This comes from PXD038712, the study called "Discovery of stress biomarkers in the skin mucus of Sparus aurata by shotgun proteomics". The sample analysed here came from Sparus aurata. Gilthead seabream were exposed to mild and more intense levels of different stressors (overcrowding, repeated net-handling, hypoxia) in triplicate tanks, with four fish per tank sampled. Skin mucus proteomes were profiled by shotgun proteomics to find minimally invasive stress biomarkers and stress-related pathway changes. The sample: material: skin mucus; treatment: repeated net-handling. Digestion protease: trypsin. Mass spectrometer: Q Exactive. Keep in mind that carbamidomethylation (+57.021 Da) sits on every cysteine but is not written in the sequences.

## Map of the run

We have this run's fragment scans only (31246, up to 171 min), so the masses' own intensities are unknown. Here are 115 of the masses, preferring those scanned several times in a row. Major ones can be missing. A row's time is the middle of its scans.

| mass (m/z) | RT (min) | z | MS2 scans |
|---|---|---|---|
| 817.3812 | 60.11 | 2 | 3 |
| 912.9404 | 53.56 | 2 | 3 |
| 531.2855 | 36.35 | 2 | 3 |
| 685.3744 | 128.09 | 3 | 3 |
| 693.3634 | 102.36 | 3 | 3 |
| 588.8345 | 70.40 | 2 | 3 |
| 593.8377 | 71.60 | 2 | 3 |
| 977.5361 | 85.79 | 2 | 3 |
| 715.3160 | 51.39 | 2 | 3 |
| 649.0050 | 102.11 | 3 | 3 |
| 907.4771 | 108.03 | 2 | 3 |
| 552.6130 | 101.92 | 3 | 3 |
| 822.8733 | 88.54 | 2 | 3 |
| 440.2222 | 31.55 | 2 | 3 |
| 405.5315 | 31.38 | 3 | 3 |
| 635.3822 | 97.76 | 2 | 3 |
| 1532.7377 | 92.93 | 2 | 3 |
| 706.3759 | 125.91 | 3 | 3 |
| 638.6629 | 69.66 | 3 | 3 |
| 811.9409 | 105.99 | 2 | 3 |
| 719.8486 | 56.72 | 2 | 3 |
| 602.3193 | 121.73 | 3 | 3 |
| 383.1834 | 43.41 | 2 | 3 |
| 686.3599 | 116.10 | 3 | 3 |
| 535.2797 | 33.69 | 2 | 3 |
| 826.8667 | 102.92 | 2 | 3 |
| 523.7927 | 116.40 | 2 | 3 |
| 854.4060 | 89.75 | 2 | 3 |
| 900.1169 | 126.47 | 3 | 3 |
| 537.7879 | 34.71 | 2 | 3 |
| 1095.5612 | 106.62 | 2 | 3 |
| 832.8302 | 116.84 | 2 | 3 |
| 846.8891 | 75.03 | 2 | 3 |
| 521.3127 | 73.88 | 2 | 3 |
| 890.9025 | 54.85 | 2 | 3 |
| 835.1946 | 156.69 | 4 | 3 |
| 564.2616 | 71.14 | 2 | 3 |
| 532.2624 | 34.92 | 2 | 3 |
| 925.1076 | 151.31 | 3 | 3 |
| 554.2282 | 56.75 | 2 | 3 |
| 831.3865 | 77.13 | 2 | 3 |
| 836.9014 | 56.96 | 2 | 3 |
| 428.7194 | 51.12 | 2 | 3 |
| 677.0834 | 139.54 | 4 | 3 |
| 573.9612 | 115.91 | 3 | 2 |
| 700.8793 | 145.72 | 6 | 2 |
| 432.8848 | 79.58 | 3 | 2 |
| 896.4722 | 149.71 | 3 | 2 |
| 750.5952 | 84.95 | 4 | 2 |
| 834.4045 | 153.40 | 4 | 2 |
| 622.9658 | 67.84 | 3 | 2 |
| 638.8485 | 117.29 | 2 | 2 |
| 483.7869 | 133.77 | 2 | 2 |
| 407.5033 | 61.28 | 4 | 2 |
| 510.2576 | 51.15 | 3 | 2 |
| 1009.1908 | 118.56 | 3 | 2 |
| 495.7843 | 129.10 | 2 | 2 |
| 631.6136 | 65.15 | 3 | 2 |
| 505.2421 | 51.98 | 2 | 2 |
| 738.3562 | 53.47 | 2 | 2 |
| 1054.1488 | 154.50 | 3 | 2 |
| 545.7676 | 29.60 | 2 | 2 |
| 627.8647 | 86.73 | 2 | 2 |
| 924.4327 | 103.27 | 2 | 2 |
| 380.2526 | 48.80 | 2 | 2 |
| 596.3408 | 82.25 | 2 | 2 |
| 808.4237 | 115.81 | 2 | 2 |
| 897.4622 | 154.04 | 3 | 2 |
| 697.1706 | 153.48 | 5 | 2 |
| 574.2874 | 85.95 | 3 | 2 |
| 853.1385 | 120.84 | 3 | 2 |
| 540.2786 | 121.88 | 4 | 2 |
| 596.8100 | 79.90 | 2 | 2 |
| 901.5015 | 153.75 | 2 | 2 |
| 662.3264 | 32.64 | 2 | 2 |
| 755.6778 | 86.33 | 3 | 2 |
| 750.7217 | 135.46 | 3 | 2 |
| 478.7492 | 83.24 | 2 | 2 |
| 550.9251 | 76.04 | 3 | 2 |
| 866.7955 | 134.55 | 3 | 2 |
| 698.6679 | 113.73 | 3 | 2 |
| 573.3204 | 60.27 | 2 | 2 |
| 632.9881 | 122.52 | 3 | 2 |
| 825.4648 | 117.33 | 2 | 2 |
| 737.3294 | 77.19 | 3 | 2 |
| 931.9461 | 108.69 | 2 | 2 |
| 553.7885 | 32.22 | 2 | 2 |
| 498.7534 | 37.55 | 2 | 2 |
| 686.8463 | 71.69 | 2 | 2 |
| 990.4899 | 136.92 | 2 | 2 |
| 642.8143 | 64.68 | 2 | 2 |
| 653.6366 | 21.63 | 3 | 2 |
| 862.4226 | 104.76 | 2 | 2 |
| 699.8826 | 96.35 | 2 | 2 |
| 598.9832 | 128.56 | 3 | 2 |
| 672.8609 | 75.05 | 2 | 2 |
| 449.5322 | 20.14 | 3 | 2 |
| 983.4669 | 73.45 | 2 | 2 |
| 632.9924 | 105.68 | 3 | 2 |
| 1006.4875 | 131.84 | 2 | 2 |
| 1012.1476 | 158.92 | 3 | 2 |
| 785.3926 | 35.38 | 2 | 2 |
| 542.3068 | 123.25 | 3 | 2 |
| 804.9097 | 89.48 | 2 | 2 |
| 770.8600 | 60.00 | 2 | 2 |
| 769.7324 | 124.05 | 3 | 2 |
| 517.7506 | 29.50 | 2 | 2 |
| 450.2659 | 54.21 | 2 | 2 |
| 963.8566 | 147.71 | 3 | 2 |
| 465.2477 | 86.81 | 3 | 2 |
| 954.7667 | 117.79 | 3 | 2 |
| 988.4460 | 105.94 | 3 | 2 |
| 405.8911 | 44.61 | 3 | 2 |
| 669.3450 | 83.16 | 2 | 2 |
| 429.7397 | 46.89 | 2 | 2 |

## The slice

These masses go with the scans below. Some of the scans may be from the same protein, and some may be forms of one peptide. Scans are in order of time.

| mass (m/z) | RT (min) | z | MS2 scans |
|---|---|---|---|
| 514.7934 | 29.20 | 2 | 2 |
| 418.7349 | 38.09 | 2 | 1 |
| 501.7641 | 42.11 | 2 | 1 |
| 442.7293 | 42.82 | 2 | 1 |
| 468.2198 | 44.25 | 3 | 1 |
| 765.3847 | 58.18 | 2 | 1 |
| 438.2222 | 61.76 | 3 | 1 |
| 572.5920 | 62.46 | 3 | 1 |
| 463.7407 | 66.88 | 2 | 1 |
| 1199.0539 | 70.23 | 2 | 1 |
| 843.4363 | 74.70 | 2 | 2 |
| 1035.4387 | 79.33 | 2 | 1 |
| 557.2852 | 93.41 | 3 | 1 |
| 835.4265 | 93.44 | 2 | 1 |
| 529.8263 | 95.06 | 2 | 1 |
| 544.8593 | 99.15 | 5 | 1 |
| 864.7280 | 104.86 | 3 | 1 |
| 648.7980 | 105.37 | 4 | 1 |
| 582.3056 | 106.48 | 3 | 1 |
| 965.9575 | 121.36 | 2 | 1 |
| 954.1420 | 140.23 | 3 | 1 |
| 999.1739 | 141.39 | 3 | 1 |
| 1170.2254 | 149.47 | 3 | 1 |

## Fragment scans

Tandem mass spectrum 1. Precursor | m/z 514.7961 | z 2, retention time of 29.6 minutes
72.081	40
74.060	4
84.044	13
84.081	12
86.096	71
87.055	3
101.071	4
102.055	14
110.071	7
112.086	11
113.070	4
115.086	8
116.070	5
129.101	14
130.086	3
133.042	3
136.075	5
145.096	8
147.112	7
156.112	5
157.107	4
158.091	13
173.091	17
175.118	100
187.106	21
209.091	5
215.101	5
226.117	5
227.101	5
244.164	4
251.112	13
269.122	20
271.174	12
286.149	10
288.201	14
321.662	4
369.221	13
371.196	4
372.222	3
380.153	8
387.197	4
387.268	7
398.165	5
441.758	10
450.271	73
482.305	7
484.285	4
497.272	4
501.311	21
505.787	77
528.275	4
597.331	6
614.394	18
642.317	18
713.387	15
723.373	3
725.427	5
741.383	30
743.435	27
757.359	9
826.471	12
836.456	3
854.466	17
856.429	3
Call: EREINVIR (99%)
From: B30.2/SPRY domain-containing protein (LOC115570627, A0A671Y2X0)
Interpreted peaks: imm. V = 72.081, imm. E-H2O = 84.044, imm. L/I = 86.096, imm. N = 87.055, a1 = 102.055, imm. R-NH3 = 112.086, y1-H2O = 157.107, y1-NH3 = 158.091, y1 = 175.118, b2-NH3 = 269.122, y2-NH3 = 271.174, b2 = 286.149, y2 = 288.201, b5++ = 321.662, b6++ = 371.196, y6++ = 372.222, a3 = 387.197, y3 = 387.268, b3-NH3 = 398.165, y7-NH3++ = 441.758, y7++ = 450.271, y4-NH3 = 484.285, y4 = 501.311, parent-H2O++ = 505.787, b4 = 528.275, y5 = 614.394, b5 = 642.317, a6 = 713.387, b6-H2O = 723.373, y6-H2O = 725.427, b6 = 741.383, y6 = 743.435, a7 = 826.471, b7-H2O = 836.456, b7 = 854.466
Apparently also in the isolation window: TAVCDIPPR [z=2] - b2 = 173.091, y3 = 369.221, y4 = 482.305, y5 = 597.331, y6 = 757.359, y7 = 856.429

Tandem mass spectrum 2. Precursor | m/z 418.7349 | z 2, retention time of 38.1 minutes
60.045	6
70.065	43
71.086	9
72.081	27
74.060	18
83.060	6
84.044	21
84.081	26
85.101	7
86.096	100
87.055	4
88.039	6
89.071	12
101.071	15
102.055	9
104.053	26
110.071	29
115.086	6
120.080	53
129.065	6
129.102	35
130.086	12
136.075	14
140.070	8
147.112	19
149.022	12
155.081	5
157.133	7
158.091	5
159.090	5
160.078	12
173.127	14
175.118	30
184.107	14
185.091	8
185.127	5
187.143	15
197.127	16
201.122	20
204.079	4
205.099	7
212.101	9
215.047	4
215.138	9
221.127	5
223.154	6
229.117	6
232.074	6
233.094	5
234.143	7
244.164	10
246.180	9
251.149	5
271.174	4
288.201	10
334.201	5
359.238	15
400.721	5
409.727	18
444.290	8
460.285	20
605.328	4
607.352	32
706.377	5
Call: QTFTALR (99%)
From: Clustered mitochondria protein homolog (si:ch211-166a6.5, A0A671VX12)
Interpreted peaks: imm. T = 74.060, imm. Q-NH3 = 84.044, imm. L/I = 86.096, a1 = 101.071, imm. F = 120.080, y1-NH3 = 158.091, y1 = 175.118, b2-H2O = 212.101, y2-NH3 = 271.174, y2 = 288.201, y3 = 359.238, parent-H2O++ = 409.727, y4 = 460.285, y5 = 607.352

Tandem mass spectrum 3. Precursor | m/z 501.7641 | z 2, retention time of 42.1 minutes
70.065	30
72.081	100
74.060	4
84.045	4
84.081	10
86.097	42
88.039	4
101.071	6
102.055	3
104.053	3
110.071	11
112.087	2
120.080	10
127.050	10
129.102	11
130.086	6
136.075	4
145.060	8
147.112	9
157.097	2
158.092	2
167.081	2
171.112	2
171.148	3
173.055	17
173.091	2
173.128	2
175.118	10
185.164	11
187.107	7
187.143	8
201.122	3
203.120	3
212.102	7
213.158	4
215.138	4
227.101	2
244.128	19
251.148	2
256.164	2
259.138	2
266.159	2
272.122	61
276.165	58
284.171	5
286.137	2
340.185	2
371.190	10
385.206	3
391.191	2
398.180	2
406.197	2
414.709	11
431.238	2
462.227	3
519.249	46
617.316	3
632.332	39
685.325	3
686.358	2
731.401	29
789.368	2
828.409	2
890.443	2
Call: DGVVLGADTR (99%)
From: Proteasome subunit beta (LOC115579010, A0A671XE49)
Interpreted peaks: imm. V = 72.081, imm. T = 74.060, imm. L/I = 86.097, a1 = 88.039, imm. R-NH3 = 112.087, internal GV-CO = 129.102, a2 = 145.060, internal GV = 157.097, y1-NH3 = 158.092, internal LG = 171.112, b2 = 173.055, y1 = 175.118, internal VL-CO = 185.164, internal VL = 213.158, a3 = 244.128, internal GVV = 256.164, y2-NH3 = 259.138, b3 = 272.122, y2 = 276.165, b4 = 371.190, y3 = 391.191, y4 = 462.227, y5 = 519.249, y6 = 632.332, y7 = 731.401, b9 = 828.409

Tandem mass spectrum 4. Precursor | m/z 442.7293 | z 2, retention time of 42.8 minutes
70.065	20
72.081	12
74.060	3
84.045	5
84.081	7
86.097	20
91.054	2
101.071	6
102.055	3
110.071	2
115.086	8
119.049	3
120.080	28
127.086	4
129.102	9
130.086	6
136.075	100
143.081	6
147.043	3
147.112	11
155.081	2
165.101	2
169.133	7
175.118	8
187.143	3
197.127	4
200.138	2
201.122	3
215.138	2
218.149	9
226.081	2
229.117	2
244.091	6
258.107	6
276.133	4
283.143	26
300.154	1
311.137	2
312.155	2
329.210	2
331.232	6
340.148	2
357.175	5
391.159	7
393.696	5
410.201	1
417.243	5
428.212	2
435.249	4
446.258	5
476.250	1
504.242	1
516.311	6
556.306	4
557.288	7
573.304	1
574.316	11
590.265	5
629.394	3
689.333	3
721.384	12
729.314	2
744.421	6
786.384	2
Call: YFQDIAK (99%)
From: B30.2/SPRY domain-containing protein (LOC115570627, A0A671Y2X0)
Interpreted peaks: imm. Q-NH3 = 84.045, imm. K-NH3 = 84.081, imm. L/I = 86.097, imm. Q = 101.071, imm. F = 120.080, y1-H2O = 129.102, y1-NH3 = 130.086, imm. Y = 136.075, y1 = 147.112, y2-H2O = 200.138, y2-NH3 = 201.122, y2 = 218.149, internal DI = 229.117, internal QD = 244.091, internal FQ = 276.133, a2 = 283.143, internal DIA = 300.154, b2 = 311.137, y3 = 331.232, internal QDI = 357.175, internal FQD = 391.159, internal QDIA = 428.212, y4 = 446.258, internal FQDI = 504.242, y5-H2O = 556.306, y5-NH3 = 557.288, y5 = 574.316, y6 = 721.384

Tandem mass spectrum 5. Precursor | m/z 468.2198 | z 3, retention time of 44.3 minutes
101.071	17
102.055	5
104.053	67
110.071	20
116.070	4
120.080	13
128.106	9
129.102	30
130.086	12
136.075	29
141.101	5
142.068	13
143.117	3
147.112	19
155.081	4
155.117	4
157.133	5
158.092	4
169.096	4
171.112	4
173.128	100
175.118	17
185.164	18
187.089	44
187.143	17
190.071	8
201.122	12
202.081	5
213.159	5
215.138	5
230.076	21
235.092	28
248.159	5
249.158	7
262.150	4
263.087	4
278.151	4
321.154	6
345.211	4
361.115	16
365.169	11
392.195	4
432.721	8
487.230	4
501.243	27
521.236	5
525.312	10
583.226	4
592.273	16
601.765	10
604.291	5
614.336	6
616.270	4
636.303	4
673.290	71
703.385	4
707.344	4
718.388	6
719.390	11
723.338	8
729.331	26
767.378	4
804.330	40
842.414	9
Call: TVNDMIHAENMK (99%)
From: Moesin a (MSN, A0A671WQX7)
Interpreted peaks: imm. E = 102.055, imm. M = 104.053, imm. H = 110.071, y1-H2O = 129.102, y1-NH3 = 130.086, y1 = 147.112, a2 = 173.128, b2 = 201.122, y2 = 278.151, internal NDM = 361.115, y6++ = 365.169, y3 = 392.195, y8++ = 487.230, y4 = 521.236, y5 = 592.273, y10++ = 601.765, y6 = 729.331, y7 = 842.414

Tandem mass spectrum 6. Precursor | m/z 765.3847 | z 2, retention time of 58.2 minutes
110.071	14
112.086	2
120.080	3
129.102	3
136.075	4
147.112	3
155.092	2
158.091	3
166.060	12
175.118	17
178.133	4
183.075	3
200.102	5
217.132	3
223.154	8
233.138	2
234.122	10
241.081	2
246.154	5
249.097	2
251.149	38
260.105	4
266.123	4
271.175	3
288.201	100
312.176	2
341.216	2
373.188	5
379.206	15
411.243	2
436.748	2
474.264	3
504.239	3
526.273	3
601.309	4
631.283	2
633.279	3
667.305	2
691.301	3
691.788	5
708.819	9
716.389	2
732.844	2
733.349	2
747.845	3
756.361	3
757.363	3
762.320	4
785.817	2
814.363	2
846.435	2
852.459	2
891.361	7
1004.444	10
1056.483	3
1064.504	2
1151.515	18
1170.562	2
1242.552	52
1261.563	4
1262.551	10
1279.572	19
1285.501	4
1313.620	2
Call: AQEEAERLEADLR (99%)
From: Moesin a (MSN, A0A671WQX7)
Interpreted peaks: imm. R-NH3 = 112.086, y1-NH3 = 158.091, y1 = 175.118, b2-NH3 = 183.075, b2 = 200.102, y2-NH3 = 271.175, y2 = 288.201, y7++ = 436.748, y4 = 474.264, y10++ = 601.309, y6 = 716.389, b7 = 814.363, b9 = 1056.483, b11 = 1242.552, y11-NH3 = 1313.620
Apparently also in the isolation window: LHQFLEEEEEAR [z=2] - y2 = 246.154, b2 = 251.149, b3 = 379.206, y4 = 504.239, b4 = 526.273, y5 = 633.279, y6 = 762.320, y7 = 891.361, y8 = 1004.444, y9 = 1151.515, y10 = 1279.572

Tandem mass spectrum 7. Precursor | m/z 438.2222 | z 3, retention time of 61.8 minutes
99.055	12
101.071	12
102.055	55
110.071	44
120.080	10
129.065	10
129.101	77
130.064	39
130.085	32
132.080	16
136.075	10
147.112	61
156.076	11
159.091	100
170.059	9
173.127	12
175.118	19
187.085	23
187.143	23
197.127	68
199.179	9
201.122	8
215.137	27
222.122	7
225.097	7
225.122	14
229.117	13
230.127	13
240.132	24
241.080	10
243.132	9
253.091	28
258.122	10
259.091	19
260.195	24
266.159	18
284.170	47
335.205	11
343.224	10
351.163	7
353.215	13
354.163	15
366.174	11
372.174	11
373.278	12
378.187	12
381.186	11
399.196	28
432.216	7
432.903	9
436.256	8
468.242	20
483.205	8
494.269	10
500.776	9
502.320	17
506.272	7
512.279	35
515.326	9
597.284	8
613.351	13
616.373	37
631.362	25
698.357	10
Call: EKLDEWLDHK (99%)
From: B30.2/SPRY domain-containing protein (LOC115570627, A0A671Y2X0)
Interpreted peaks: a1 = 102.055, imm. H = 110.071, y1-H2O = 129.101, y1-NH3 = 130.085, y1 = 147.112, imm. W = 159.091, b2-H2O = 240.132, y2-H2O = 266.159, y2 = 284.170, b3-H2O = 353.215, internal LDH = 366.174, y3-H2O = 381.186, y3 = 399.196, parent-H2O+++ = 432.216, b4-H2O = 468.242, y4-H2O = 494.269, y4 = 512.279, b5-H2O = 597.284, y5 = 698.357

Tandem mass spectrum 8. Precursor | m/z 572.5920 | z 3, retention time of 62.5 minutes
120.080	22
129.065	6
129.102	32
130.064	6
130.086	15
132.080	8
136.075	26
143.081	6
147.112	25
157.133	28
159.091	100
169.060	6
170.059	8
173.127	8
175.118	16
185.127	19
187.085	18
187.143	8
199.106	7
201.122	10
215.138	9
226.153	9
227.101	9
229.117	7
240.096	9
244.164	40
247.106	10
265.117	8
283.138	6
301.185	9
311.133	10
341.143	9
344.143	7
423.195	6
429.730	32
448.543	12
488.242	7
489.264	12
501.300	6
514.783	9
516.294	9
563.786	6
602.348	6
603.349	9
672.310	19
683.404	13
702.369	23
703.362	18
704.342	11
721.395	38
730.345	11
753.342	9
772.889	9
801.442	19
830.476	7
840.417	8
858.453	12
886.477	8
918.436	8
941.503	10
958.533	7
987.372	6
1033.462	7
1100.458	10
Call: EGWPENYHSDSGLPK (99%)
From: Clustered mitochondria protein homolog (si:ch211-166a6.5, A0A671VX12)
Interpreted peaks: y1-H2O = 129.102, y1-NH3 = 130.086, imm. Y = 136.075, y1 = 147.112, imm. W = 159.091, b2-H2O = 169.060, y2-H2O = 226.153, y2 = 244.164, internal PEN = 341.143, y12+++ = 448.543, y5 = 501.300, y12++ = 672.310, y7 = 703.362, y8 = 840.417

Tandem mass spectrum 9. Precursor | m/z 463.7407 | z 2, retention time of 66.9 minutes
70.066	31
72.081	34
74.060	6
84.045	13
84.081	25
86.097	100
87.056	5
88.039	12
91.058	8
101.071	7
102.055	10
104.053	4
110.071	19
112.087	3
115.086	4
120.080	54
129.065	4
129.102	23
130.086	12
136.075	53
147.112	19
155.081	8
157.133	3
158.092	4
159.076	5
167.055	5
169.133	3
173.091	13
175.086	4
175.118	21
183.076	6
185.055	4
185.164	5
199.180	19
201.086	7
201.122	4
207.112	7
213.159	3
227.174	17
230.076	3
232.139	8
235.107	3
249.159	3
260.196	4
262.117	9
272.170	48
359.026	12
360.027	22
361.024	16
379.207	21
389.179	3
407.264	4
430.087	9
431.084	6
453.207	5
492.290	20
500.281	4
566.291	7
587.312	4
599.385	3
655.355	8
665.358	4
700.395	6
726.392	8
Call: EAAYLFGR (99%)
From: Clustered mitochondria protein homolog (si:ch211-166a6.5, A0A671VX12)
Interpreted peaks: imm. E-H2O = 84.045, imm. L/I = 86.097, a1 = 102.055, imm. R-NH3 = 112.087, imm. F = 120.080, imm. Y = 136.075, y1-NH3 = 158.092, a2 = 173.091, y1 = 175.118, b2-H2O = 183.076, b2 = 201.086, internal AY-CO = 207.112, y2 = 232.139, internal AY = 235.107, y3 = 379.207, y4 = 492.290, y5 = 655.355, y6 = 726.392

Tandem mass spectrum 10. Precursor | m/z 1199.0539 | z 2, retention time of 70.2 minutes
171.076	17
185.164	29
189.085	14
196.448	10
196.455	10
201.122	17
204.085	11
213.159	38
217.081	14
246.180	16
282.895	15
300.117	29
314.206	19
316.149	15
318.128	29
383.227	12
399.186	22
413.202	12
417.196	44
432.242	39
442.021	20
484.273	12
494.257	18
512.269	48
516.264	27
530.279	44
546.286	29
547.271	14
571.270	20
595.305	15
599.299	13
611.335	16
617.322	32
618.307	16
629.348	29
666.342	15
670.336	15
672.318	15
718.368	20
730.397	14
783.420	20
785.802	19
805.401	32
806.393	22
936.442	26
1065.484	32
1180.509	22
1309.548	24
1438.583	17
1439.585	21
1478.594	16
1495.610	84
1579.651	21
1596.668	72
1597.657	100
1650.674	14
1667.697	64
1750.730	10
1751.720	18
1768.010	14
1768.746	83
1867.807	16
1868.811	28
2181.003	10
Call: IVTSEVTATGEEDEMSTANGEVK (99%)
From: Clustered mitochondria protein homolog (si:ch211-166a6.5, A0A671VX12)
Interpreted peaks: internal TS-H2O = 171.076, a2 = 185.164, internal TS = 189.085, internal VT = 201.122, b2 = 213.159, internal SE = 217.081, y2 = 246.180, internal TSE-H2O = 300.117, b3 = 314.206, internal SEV = 316.149, internal TSE = 318.128, b4-H2O = 383.227, internal VTSE = 417.196, y4 = 432.242, b5-H2O = 512.269, b5 = 530.279, y5 = 546.286, b6-H2O = 611.335, y6 = 617.322, b6 = 629.348, y7 = 718.368, b7 = 730.397, b8-H2O = 783.420, y8 = 805.401, y9 = 936.442, y10 = 1065.484, y11 = 1180.509, y12 = 1309.548, y13 = 1438.583, y13 M+1 = 1439.585, y14-NH3 = 1478.594, y14 = 1495.610, y15 = 1596.668, y16-NH3 = 1650.674, y16 = 1667.697, y17-H2O = 1750.730, y17-NH3 = 1751.720, y17 = 1768.746, y18 = 1867.807, y18 M+1 = 1868.811

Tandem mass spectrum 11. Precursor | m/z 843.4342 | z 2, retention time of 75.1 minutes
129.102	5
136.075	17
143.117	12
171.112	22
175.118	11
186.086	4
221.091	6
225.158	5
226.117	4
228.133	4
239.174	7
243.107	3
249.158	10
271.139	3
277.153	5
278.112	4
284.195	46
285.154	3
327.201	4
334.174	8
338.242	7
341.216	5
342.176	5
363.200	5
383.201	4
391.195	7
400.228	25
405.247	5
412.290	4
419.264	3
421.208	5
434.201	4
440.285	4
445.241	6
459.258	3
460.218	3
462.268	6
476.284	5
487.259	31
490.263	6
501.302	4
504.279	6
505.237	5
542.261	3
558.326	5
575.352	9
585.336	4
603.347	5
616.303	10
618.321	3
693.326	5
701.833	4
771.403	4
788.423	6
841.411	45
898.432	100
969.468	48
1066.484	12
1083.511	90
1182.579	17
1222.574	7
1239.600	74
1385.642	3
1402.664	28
Call: GLLYGVNAGPQESPQR (99%)
From: Clustered mitochondria protein homolog (si:ch211-166a6.5, A0A671VX12)
Interpreted peaks: imm. Y = 136.075, a2 = 143.117, b2 = 171.112, y1 = 175.118, internal NA = 186.086, internal YG = 221.091, internal PQ = 226.117, internal NAG = 243.107, internal LY-CO = 249.158, internal GVN = 271.139, internal LY = 277.153, b3 = 284.195, internal VNA = 285.154, internal LYG = 334.174, internal GVNA = 342.176, y3-NH3 = 383.201, y3 = 400.228, internal YGVN = 434.201, a5 = 476.284, y4 = 487.259, b5 = 504.279, y10++ = 542.261, a6 = 575.352, b6-H2O = 585.336, b6 = 603.347, y5 = 616.303, y13-NH3++ = 693.326, y13++ = 701.833, b8-NH3 = 771.403, b8 = 788.423, y7 = 841.411, y8 = 898.432, y9 = 969.468, y10-NH3 = 1066.484, y10 = 1083.511, y11 = 1182.579, y12-NH3 = 1222.574, y12 = 1239.600, y13-NH3 = 1385.642, y13 = 1402.664

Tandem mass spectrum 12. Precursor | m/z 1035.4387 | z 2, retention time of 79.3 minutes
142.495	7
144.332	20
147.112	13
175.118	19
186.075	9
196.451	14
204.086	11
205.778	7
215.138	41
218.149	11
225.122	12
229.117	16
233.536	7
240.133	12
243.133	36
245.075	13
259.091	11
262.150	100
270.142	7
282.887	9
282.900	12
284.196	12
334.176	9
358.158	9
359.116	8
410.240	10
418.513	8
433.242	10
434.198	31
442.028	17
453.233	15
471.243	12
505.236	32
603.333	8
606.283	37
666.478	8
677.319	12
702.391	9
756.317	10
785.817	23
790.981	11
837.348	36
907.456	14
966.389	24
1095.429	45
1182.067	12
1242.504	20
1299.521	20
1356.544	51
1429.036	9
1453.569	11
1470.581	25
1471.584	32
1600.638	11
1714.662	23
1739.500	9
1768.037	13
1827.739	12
Call: EILDENGGFEECATAGDSR (99%)
From: Clustered mitochondria protein homolog (si:ch211-166a6.5, A0A671VX12)
Interpreted peaks: y1 = 175.118, a2 = 215.138, b2-H2O = 225.122, internal LD = 229.117, b2 = 243.133, internal DE = 245.075, internal EE = 259.091, y2 = 262.150, internal LDE = 358.158, internal DEN = 359.116, y4 = 434.198, b4-H2O = 453.233, b4 = 471.243, y5 = 505.236, y6 = 606.283, y7 = 677.319, y8 = 837.348, y9 = 966.389, y10 = 1095.429, y11 = 1242.504, y12 = 1299.521, y13 = 1356.544, y14-NH3 = 1453.569, y14 = 1470.581, y14 M+1 = 1471.584, y16 = 1714.662, y17 = 1827.739

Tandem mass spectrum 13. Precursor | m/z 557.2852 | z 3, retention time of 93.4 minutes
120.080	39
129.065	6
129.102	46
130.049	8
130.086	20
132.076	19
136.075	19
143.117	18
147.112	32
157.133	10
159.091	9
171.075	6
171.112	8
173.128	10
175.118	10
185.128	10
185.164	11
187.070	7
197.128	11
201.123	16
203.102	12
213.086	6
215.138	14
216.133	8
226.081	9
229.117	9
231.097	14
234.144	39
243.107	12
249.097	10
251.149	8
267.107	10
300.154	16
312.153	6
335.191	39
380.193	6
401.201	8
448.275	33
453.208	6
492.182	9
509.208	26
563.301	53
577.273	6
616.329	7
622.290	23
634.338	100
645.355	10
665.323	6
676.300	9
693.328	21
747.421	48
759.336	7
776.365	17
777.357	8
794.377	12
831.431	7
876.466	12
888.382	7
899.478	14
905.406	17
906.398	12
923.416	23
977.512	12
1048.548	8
Call: NQEHLATELADLTSK (99%)
From: Moesin a (MSN, A0A671WQX7)
Interpreted peaks: y1-H2O = 129.102, y1-NH3 = 130.086, y1 = 147.112, internal LA-CO = 157.133, internal LA = 185.128, internal AD = 187.070, internal LT-H2O = 197.128, internal DL-CO = 201.123, internal TE-CO = 203.102, internal TE-H2O = 213.086, internal LT = 215.138, y2-H2O = 216.133, b2-NH3 = 226.081, internal DL = 229.117, internal TE = 231.097, y2 = 234.144, b2 = 243.107, internal EH-H2O = 249.097, internal HL = 251.149, internal EH = 267.107, internal LAD = 300.154, y3 = 335.191, internal EHL = 380.193, internal ADLT = 401.201, y4 = 448.275, b8-H2O++ = 453.208, b4-NH3 = 492.182, b4 = 509.208, y5 = 563.301, y6-H2O = 616.329, b5 = 622.290, y6 = 634.338, b6-NH3 = 676.300, b6 = 693.328, y7 = 747.421, b7-H2O = 776.365, b7-NH3 = 777.357, b7 = 794.377, y8 = 876.466, b8-H2O = 905.406, b8-NH3 = 906.398, b8 = 923.416, y9 = 977.512, y10 = 1048.548

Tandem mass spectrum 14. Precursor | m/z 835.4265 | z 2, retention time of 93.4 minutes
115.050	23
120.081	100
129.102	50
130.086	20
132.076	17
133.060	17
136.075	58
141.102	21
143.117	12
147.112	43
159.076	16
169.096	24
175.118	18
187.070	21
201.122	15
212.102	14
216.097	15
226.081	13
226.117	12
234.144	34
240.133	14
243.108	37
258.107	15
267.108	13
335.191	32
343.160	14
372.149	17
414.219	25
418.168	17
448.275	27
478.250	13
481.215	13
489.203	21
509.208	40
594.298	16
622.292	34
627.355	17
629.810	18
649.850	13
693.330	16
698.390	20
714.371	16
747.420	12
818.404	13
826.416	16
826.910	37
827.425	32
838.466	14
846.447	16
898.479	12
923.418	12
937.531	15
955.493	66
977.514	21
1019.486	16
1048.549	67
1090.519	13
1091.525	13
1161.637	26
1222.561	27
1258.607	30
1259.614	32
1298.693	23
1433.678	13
Same neutral mass as scan 13, in a different charge state and at about the same time. Shared peaks include scan 13's b8, y1, y2, y3, y4, y7, y9 and y10.
Call: NQEHLATELADLTSK (99%)
From: Moesin a (MSN, A0A671WQX7)
Interpreted peaks: y1-H2O = 129.102, y1-NH3 = 130.086, y1 = 147.112, internal AD-CO = 159.076, internal AD = 187.070, b2-NH3 = 226.081, y2 = 234.144, b2 = 243.108, internal QE = 258.107, internal EH = 267.108, y3 = 335.191, b3 = 372.149, y4 = 448.275, a4 = 481.215, b4 = 509.208, a5 = 594.298, b5 = 622.292, y12++ = 649.850, b6 = 693.330, y13++ = 714.371, y7 = 747.420, parent-H2O++ = 826.416, parent-NH3++ = 826.910, b8 = 923.418, y9 = 977.514, y10 = 1048.549, b10-NH3 = 1090.519, b10-NH3 M+1 = 1091.525, y11 = 1161.637, b11 = 1222.561, y12 = 1298.693

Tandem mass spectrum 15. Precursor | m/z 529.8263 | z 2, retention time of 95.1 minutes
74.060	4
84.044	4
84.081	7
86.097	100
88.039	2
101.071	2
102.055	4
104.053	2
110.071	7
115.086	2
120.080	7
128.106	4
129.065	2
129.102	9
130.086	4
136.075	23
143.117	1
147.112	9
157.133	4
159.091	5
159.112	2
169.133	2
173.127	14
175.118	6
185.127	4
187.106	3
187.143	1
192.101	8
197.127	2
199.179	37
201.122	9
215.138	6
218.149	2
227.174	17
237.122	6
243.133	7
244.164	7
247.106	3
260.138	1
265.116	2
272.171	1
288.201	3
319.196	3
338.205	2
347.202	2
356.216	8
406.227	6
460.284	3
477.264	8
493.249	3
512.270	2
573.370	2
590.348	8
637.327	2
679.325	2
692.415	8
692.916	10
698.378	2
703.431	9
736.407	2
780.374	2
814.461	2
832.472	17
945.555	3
Call: LLELLASTAK (99%)
From: Clustered mitochondria protein homolog (si:ch211-166a6.5, A0A671VX12)
Interpreted peaks: imm. T = 74.060, imm. E-H2O = 84.044, imm. K-NH3 = 84.081, imm. L/I = 86.097, imm. E = 102.055, y1-H2O = 129.102, y1-NH3 = 130.086, y1 = 147.112, internal LA-CO = 157.133, internal LA = 185.127, a2 = 199.179, y2-NH3 = 201.122, internal LE-CO = 215.138, y2 = 218.149, b2 = 227.174, internal LE = 243.133, y3 = 319.196, b3-H2O = 338.205, b3 = 356.216, y4 = 406.227, y5 = 477.264, y6 = 590.348, y7 = 703.431, y8-H2O = 814.461, y8 = 832.472, y9 = 945.555

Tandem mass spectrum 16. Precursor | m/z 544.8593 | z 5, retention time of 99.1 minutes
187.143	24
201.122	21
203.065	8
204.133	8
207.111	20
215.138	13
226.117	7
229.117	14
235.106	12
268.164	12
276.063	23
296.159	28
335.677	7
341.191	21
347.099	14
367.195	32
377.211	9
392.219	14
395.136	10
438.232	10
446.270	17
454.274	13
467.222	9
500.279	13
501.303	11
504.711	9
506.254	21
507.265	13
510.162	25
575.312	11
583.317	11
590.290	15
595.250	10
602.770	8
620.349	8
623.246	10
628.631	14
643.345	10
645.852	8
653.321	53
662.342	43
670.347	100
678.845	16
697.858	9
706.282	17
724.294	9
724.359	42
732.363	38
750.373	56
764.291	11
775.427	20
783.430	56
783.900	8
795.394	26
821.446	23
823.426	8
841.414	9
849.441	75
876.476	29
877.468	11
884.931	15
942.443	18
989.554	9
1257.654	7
Call: YACDLTLDSDTAHHMLTLSEGNKK (99%)
From: B30.2/SPRY domain-containing protein (LOC115570627, A0A671Y2X0)
Interpreted peaks: a2 = 207.111, b2 = 235.106, internal ACD = 347.099, b3 = 395.136, y4 = 446.270, b4 = 510.162, y5 = 575.312, y16+++ = 590.290, a5 = 595.250, b5 = 623.246, y17+++ = 628.631, y6 = 662.342, y12++ = 697.858, b6-H2O = 706.282, b6 = 724.294, y7 = 775.427, y14++ = 783.900, y15++ = 841.414, y8 = 876.476, y16++ = 884.931, y17++ = 942.443, y9 = 989.554, y11 = 1257.654

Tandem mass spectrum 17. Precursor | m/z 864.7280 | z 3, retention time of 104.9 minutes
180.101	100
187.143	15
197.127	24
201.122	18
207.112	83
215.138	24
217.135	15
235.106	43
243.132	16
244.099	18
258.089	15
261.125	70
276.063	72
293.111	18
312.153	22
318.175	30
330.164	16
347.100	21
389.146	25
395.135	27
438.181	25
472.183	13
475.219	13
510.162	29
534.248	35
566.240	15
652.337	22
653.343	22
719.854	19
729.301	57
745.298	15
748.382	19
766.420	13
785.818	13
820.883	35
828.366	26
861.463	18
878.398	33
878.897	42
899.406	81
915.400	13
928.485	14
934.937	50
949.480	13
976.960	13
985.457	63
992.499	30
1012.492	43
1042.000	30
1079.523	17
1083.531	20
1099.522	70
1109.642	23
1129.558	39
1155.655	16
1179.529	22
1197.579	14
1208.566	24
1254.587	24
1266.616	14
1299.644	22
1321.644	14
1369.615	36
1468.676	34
Against scan 16, this peptide measures about 128.10 Da lighter. The peaks in common include that scan's b2, b3 and b4. Moved by the same mass: that scan's y4 to 318.175 (y3 here), y6 to 534.248 (y5 here), y8 to 748.382 (y7 here), y9 to 861.463 (y8 here), y11 to 1129.558 (y10 here).
Call: YACDLTLDSDTAHHMLTLSEGNK (99%)
From: B30.2/SPRY domain-containing protein (LOC115570627, A0A671Y2X0)
Interpreted peaks: a2 = 207.112, b2 = 235.106, internal DLT-H2O = 312.153, y3 = 318.175, internal DLT = 330.164, internal ACD = 347.100, internal CDL = 389.146, b3 = 395.135, b4 = 510.162, y5 = 534.248, y13++ = 719.854, y7 = 748.382, y15++ = 820.883, y8 = 861.463, y16++ = 878.398, y16++ M+1 = 878.897, y17++ = 934.937, y18++ = 985.457, y9 = 992.499, y19++ = 1042.000, y20++ = 1099.522, y10 = 1129.558, y21++ = 1179.529, y11 = 1266.616

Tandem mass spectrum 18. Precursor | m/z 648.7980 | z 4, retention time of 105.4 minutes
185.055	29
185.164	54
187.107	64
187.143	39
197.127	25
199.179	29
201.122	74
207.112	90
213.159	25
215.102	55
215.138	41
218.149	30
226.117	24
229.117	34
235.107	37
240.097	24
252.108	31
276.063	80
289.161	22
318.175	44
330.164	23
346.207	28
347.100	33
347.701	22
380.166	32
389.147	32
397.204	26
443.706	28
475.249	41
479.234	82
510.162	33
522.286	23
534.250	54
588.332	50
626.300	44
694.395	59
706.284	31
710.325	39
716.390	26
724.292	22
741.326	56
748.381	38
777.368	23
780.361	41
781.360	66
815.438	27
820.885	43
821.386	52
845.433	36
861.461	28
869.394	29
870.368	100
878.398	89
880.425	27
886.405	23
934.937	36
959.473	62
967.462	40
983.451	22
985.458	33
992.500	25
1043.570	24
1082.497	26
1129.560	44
Same neutral mass as scan 17, in a different charge state. Recurring here: that scan's y7, y8, y9, y10, y15++, y16++, y17++ and y18++.
Call: YACDLTLDSDTAHHMLTLSEGNK (99%)
From: B30.2/SPRY domain-containing protein (LOC115570627, A0A671Y2X0)
Interpreted peaks: a2 = 207.112, b2 = 235.107, y3 = 318.175, internal DLT = 330.164, internal ACD = 347.100, internal CDL = 389.147, b4 = 510.162, y5 = 534.250, b6-H2O = 706.284, b6 = 724.292, y7 = 748.381, y14++ = 777.368, y15++ = 820.885, y15++ M+1 = 821.386, y8 = 861.461, y16-H2O++ = 869.394, y16++ = 878.398, y17++ = 934.937, y18++ = 985.458, y9 = 992.500, y10 = 1129.560

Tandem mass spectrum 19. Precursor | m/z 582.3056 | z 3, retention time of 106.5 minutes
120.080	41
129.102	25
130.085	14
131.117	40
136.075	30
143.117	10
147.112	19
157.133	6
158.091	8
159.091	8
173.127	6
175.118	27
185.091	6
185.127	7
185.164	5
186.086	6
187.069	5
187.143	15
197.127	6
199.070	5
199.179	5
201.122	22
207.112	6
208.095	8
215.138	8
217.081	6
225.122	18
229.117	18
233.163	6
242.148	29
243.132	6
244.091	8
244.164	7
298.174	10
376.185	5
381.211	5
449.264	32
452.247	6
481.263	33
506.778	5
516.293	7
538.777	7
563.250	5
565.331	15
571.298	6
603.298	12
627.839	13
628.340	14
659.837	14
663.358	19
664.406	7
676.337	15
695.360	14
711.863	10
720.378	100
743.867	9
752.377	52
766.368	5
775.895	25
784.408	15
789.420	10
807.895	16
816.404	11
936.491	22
Call: LQNALEDLREIQM(ox)R (99%)
From: B30.2/SPRY domain-containing protein (LOC115570627, A0A671Y2X0)
Interpreted peaks: y1-NH3 = 158.091, y1 = 175.118, b2-NH3 = 225.122, b2 = 242.148, y7-CH4SO++ = 449.264, y7++ = 481.263, y8-CH4SO++ = 506.778, y8++ = 538.777, y9-CH4SO++ = 571.298, y9++ = 603.298, y10-CH4SO++ = 627.839, y5-CH4SO = 628.340, y10++ = 659.837, y11-CH4SO++ = 663.358, y11++ = 695.360, y12-CH4SO++ = 720.378, y12-NH3++ = 743.867, y12++ = 752.377, b7-H2O = 766.368, y13-CH4SO++ = 784.408, y13-NH3++ = 807.895, y13++ = 816.404

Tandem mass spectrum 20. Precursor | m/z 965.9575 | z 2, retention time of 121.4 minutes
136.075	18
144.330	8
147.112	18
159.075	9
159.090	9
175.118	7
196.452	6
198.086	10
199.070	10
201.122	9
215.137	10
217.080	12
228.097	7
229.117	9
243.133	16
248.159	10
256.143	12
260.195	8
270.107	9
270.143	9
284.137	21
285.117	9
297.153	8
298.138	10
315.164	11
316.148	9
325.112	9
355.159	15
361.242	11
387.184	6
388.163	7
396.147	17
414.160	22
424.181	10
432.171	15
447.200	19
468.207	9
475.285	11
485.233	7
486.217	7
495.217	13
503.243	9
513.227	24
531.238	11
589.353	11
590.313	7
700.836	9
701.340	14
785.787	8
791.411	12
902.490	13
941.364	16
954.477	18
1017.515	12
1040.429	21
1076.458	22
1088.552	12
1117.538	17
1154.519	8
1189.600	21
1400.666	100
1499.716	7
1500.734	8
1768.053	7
Call: GSASEVPWYYSDEVLTK (99%)
From: B30.2/SPRY domain-containing protein (LOC115570627, A0A671Y2X0)
Interpreted peaks: imm. Y = 136.075, y1 = 147.112, imm. W = 159.090, b3-H2O = 198.086, y2 = 248.159, b4-H2O = 285.117, internal SEV-H2O = 298.138, internal SEV = 316.148, y3 = 361.242, internal ASEV = 387.184, b5-H2O = 414.160, b5 = 432.171, internal PWY = 447.200, a6 = 503.243, b6-H2O = 513.227, b6 = 531.238, y5 = 589.353, y11++ = 700.836, y11++ M+1 = 701.340, y7 = 791.411, y8 = 954.477, y9 = 1117.538, y11 = 1400.666

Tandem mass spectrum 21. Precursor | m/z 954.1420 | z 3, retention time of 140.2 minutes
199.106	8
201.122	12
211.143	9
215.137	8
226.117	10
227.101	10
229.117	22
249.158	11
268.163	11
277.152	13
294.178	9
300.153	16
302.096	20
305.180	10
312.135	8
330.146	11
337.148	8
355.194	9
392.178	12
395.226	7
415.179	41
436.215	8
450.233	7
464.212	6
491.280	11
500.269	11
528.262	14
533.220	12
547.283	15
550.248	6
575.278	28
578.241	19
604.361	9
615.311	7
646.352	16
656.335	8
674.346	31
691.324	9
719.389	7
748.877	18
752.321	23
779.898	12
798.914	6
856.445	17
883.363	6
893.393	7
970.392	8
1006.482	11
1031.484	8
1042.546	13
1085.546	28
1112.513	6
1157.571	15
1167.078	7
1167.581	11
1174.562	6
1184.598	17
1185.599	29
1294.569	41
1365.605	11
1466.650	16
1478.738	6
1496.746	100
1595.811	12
Call: LDADLYPLGSGYVPEIDSVHDISVGTK (99%)
From: Polypyrimidine tract-binding protein 1 (PTBP1, A0A671YY51)
Interpreted peaks: internal PE-CO = 199.106, a2 = 201.122, internal PL = 211.143, internal PE = 227.101, b2 = 229.117, internal LY-CO = 249.158, internal PLG = 268.163, internal LY = 277.152, b3 = 300.153, internal DAD = 302.096, y3 = 305.180, internal PLGS = 355.194, internal DLY = 392.178, b4 = 415.179, y5 = 491.280, a5 = 500.269, b5 = 528.262, internal PLGSGY = 575.278, y6 = 604.361, b6 = 691.324, y7 = 719.389, y14++ = 748.877, y8 = 856.445, y10 = 1042.546, y21++ = 1085.546, y11 = 1157.571, y22++ = 1167.078, y22++ M+1 = 1167.581, y14-H2O = 1478.738, y14 = 1496.746, y15 = 1595.811
Apparently also in the isolation window: MPTITAPNISMPDMDFK [z=2] - y2 = 294.178, b3 = 330.146, b6 = 615.311, y6 = 752.321, y7 = 883.363, y8 = 970.392, y11 = 1294.569, y12 = 1365.605, y13 = 1466.650

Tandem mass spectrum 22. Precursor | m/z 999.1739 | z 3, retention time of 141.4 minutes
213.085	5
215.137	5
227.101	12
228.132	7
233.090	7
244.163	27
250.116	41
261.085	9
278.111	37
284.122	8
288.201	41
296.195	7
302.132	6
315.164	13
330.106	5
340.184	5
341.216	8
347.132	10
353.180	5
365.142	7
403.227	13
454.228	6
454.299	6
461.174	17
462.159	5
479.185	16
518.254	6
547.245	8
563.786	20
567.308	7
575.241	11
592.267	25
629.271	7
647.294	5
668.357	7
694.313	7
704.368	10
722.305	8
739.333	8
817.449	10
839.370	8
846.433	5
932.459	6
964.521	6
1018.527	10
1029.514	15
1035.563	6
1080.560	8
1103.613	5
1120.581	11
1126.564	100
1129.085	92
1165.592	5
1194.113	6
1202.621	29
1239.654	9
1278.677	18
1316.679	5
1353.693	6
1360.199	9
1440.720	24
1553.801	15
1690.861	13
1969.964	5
Call: NYSNIFPPSATLHLSNIPPSVVEDDLR (99%)
From: Polypyrimidine tract-binding protein 1 (PTBP1, A0A671YY51)
Interpreted peaks: internal TL = 215.137, internal NI = 228.132, a2 = 250.116, b2-NH3 = 261.085, b2 = 278.111, y2 = 288.201, internal SNI = 315.164, b3-H2O = 347.132, internal PPSA = 353.180, b3 = 365.142, y3 = 403.227, internal PPSAT = 454.228, b4-H2O = 461.174, b4-NH3 = 462.159, b4 = 479.185, y4 = 518.254, y10++ = 563.786, internal PPSATL = 567.308, b5-NH3 = 575.241, b5 = 592.267, y5 = 647.294, b6-NH3 = 722.305, b6 = 739.333, y8 = 932.459, y9 = 1029.514, y20++ = 1080.560, y21-NH3++ = 1120.581, y10 = 1126.564, y21++ = 1129.085, y22-NH3++ = 1194.113, y22++ = 1202.621, y11 = 1239.654, y12 = 1353.693, y13 = 1440.720, y14 = 1553.801, y15 = 1690.861

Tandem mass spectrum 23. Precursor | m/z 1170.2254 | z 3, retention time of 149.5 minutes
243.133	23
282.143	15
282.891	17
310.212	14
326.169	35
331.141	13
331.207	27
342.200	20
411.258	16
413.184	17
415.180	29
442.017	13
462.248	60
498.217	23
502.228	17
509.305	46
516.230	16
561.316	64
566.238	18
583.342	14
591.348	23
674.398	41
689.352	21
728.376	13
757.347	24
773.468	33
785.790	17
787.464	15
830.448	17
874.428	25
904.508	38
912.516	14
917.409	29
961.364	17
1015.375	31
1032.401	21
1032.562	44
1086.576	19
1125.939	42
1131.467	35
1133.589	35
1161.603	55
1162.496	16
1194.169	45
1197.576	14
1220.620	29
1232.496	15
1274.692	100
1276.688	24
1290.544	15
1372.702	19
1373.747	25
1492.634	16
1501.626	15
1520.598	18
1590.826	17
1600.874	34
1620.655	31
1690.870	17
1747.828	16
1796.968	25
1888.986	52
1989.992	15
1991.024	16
Call: QAGADCTEQAVECVTPTTDTVLEQMVLVMGVR (90%)
From: Clustered mitochondria protein homolog (si:ch211-166a6.5, A0A671VX12)
Interpreted peaks: internal LE = 243.133, y3 = 331.207, internal VLE = 342.200, internal PTTD = 415.180, y4 = 462.248, internal LEQM = 502.228, internal PTTDT = 516.230, y5 = 561.316, y6 = 674.398, y7 = 773.468, y8 = 904.508, b9 = 961.364, b10-NH3 = 1015.375, b10 = 1032.401, y9 = 1032.562, b11 = 1131.467, y10 = 1161.603, y11 = 1274.692, y12 = 1373.747, b15 = 1620.655, y15 = 1690.870, y17 = 1888.986

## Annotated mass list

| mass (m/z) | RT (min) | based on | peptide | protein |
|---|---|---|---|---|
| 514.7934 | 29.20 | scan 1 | EREINVIR | B30.2/SPRY domain-containing protein (A0A671Y2X0) |
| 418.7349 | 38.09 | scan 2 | QTFTALR | si:ch211-166a6.5 |
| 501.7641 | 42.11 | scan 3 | DGVVLGADTR | Proteasome subunit beta (A0A671XE49) |
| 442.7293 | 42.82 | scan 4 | YFQDIAK | B30.2/SPRY domain-containing protein (A0A671Y2X0) |
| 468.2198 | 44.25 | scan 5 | TVNDMIHAENMK | MSN |
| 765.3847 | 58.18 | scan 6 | AQEEAERLEADLR | MSN |
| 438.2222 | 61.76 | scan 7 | EKLDEWLDHK | B30.2/SPRY domain-containing protein (A0A671Y2X0) |
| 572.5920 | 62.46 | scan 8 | EGWPENYHSDSGLPK | si:ch211-166a6.5 |
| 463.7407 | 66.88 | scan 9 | EAAYLFGR | si:ch211-166a6.5 |
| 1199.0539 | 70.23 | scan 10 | IVTSEVTATGEEDEMSTANGEVK | si:ch211-166a6.5 |
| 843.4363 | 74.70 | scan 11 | GLLYGVNAGPQESPQR | si:ch211-166a6.5 |
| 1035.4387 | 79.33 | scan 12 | EILDENGGFEECATAGDSR | si:ch211-166a6.5 |
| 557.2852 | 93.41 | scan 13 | NQEHLATELADLTSK | MSN |
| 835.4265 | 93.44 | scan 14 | NQEHLATELADLTSK | MSN |
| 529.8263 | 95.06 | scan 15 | LLELLASTAK | si:ch211-166a6.5 |
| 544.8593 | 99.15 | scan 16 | YACDLTLDSDTAHHMLTLSEGNKK | B30.2/SPRY domain-containing protein (A0A671Y2X0) |
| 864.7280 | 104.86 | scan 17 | YACDLTLDSDTAHHMLTLSEGNK | B30.2/SPRY domain-containing protein (A0A671Y2X0) |
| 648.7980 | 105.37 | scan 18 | YACDLTLDSDTAHHMLTLSEGNK | B30.2/SPRY domain-containing protein (A0A671Y2X0) |
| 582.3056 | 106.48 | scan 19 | LQNALEDLREIQM(ox)R | B30.2/SPRY domain-containing protein (A0A671Y2X0) |
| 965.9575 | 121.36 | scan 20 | GSASEVPWYYSDEVLTK | B30.2/SPRY domain-containing protein (A0A671Y2X0) |
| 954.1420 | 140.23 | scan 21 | LDADLYPLGSGYVPEIDSVHDISVGTK | PTBP1 |
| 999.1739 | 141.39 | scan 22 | NYSNIFPPSATLHLSNIPPSVVEDDLR | PTBP1 |
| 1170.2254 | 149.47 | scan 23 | QAGADCTEQAVECVTPTTDTVLEQMVLVMGVR | si:ch211-166a6.5 |

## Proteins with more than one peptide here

- Scans 1, 4, 7, 16, 17, 18, 19 and 20: 7 peptides of B30.2/SPRY domain-containing protein (LOC115570627, A0A671Y2X0). These scans cover residues 274-287, 357-374, 431-447, 454-460 and 515-538 of its 702 residues.
- Scans 2, 8, 9, 10, 11, 12, 15 and 23: 8 peptides of Clustered mitochondria protein homolog (si:ch211-166a6.5, A0A671VX12). These scans cover residues 293-299, 493-508, 511-520, 603-617, 648-666, 972-979, 1175-1206 and 1319-1341 of its 1405 residues.
- Scans 5, 6, 13 and 14: 3 peptides of Moesin a (MSN, A0A671WQX7). These scans cover residues 398-410, 429-443 and 557-568 of its 595 residues.
- Scans 21 and 22: 2 peptides of Polypyrimidine tract-binding protein 1 (PTBP1, A0A671YY51). These scans cover residues 5-31 and 489-515 of its 575 residues.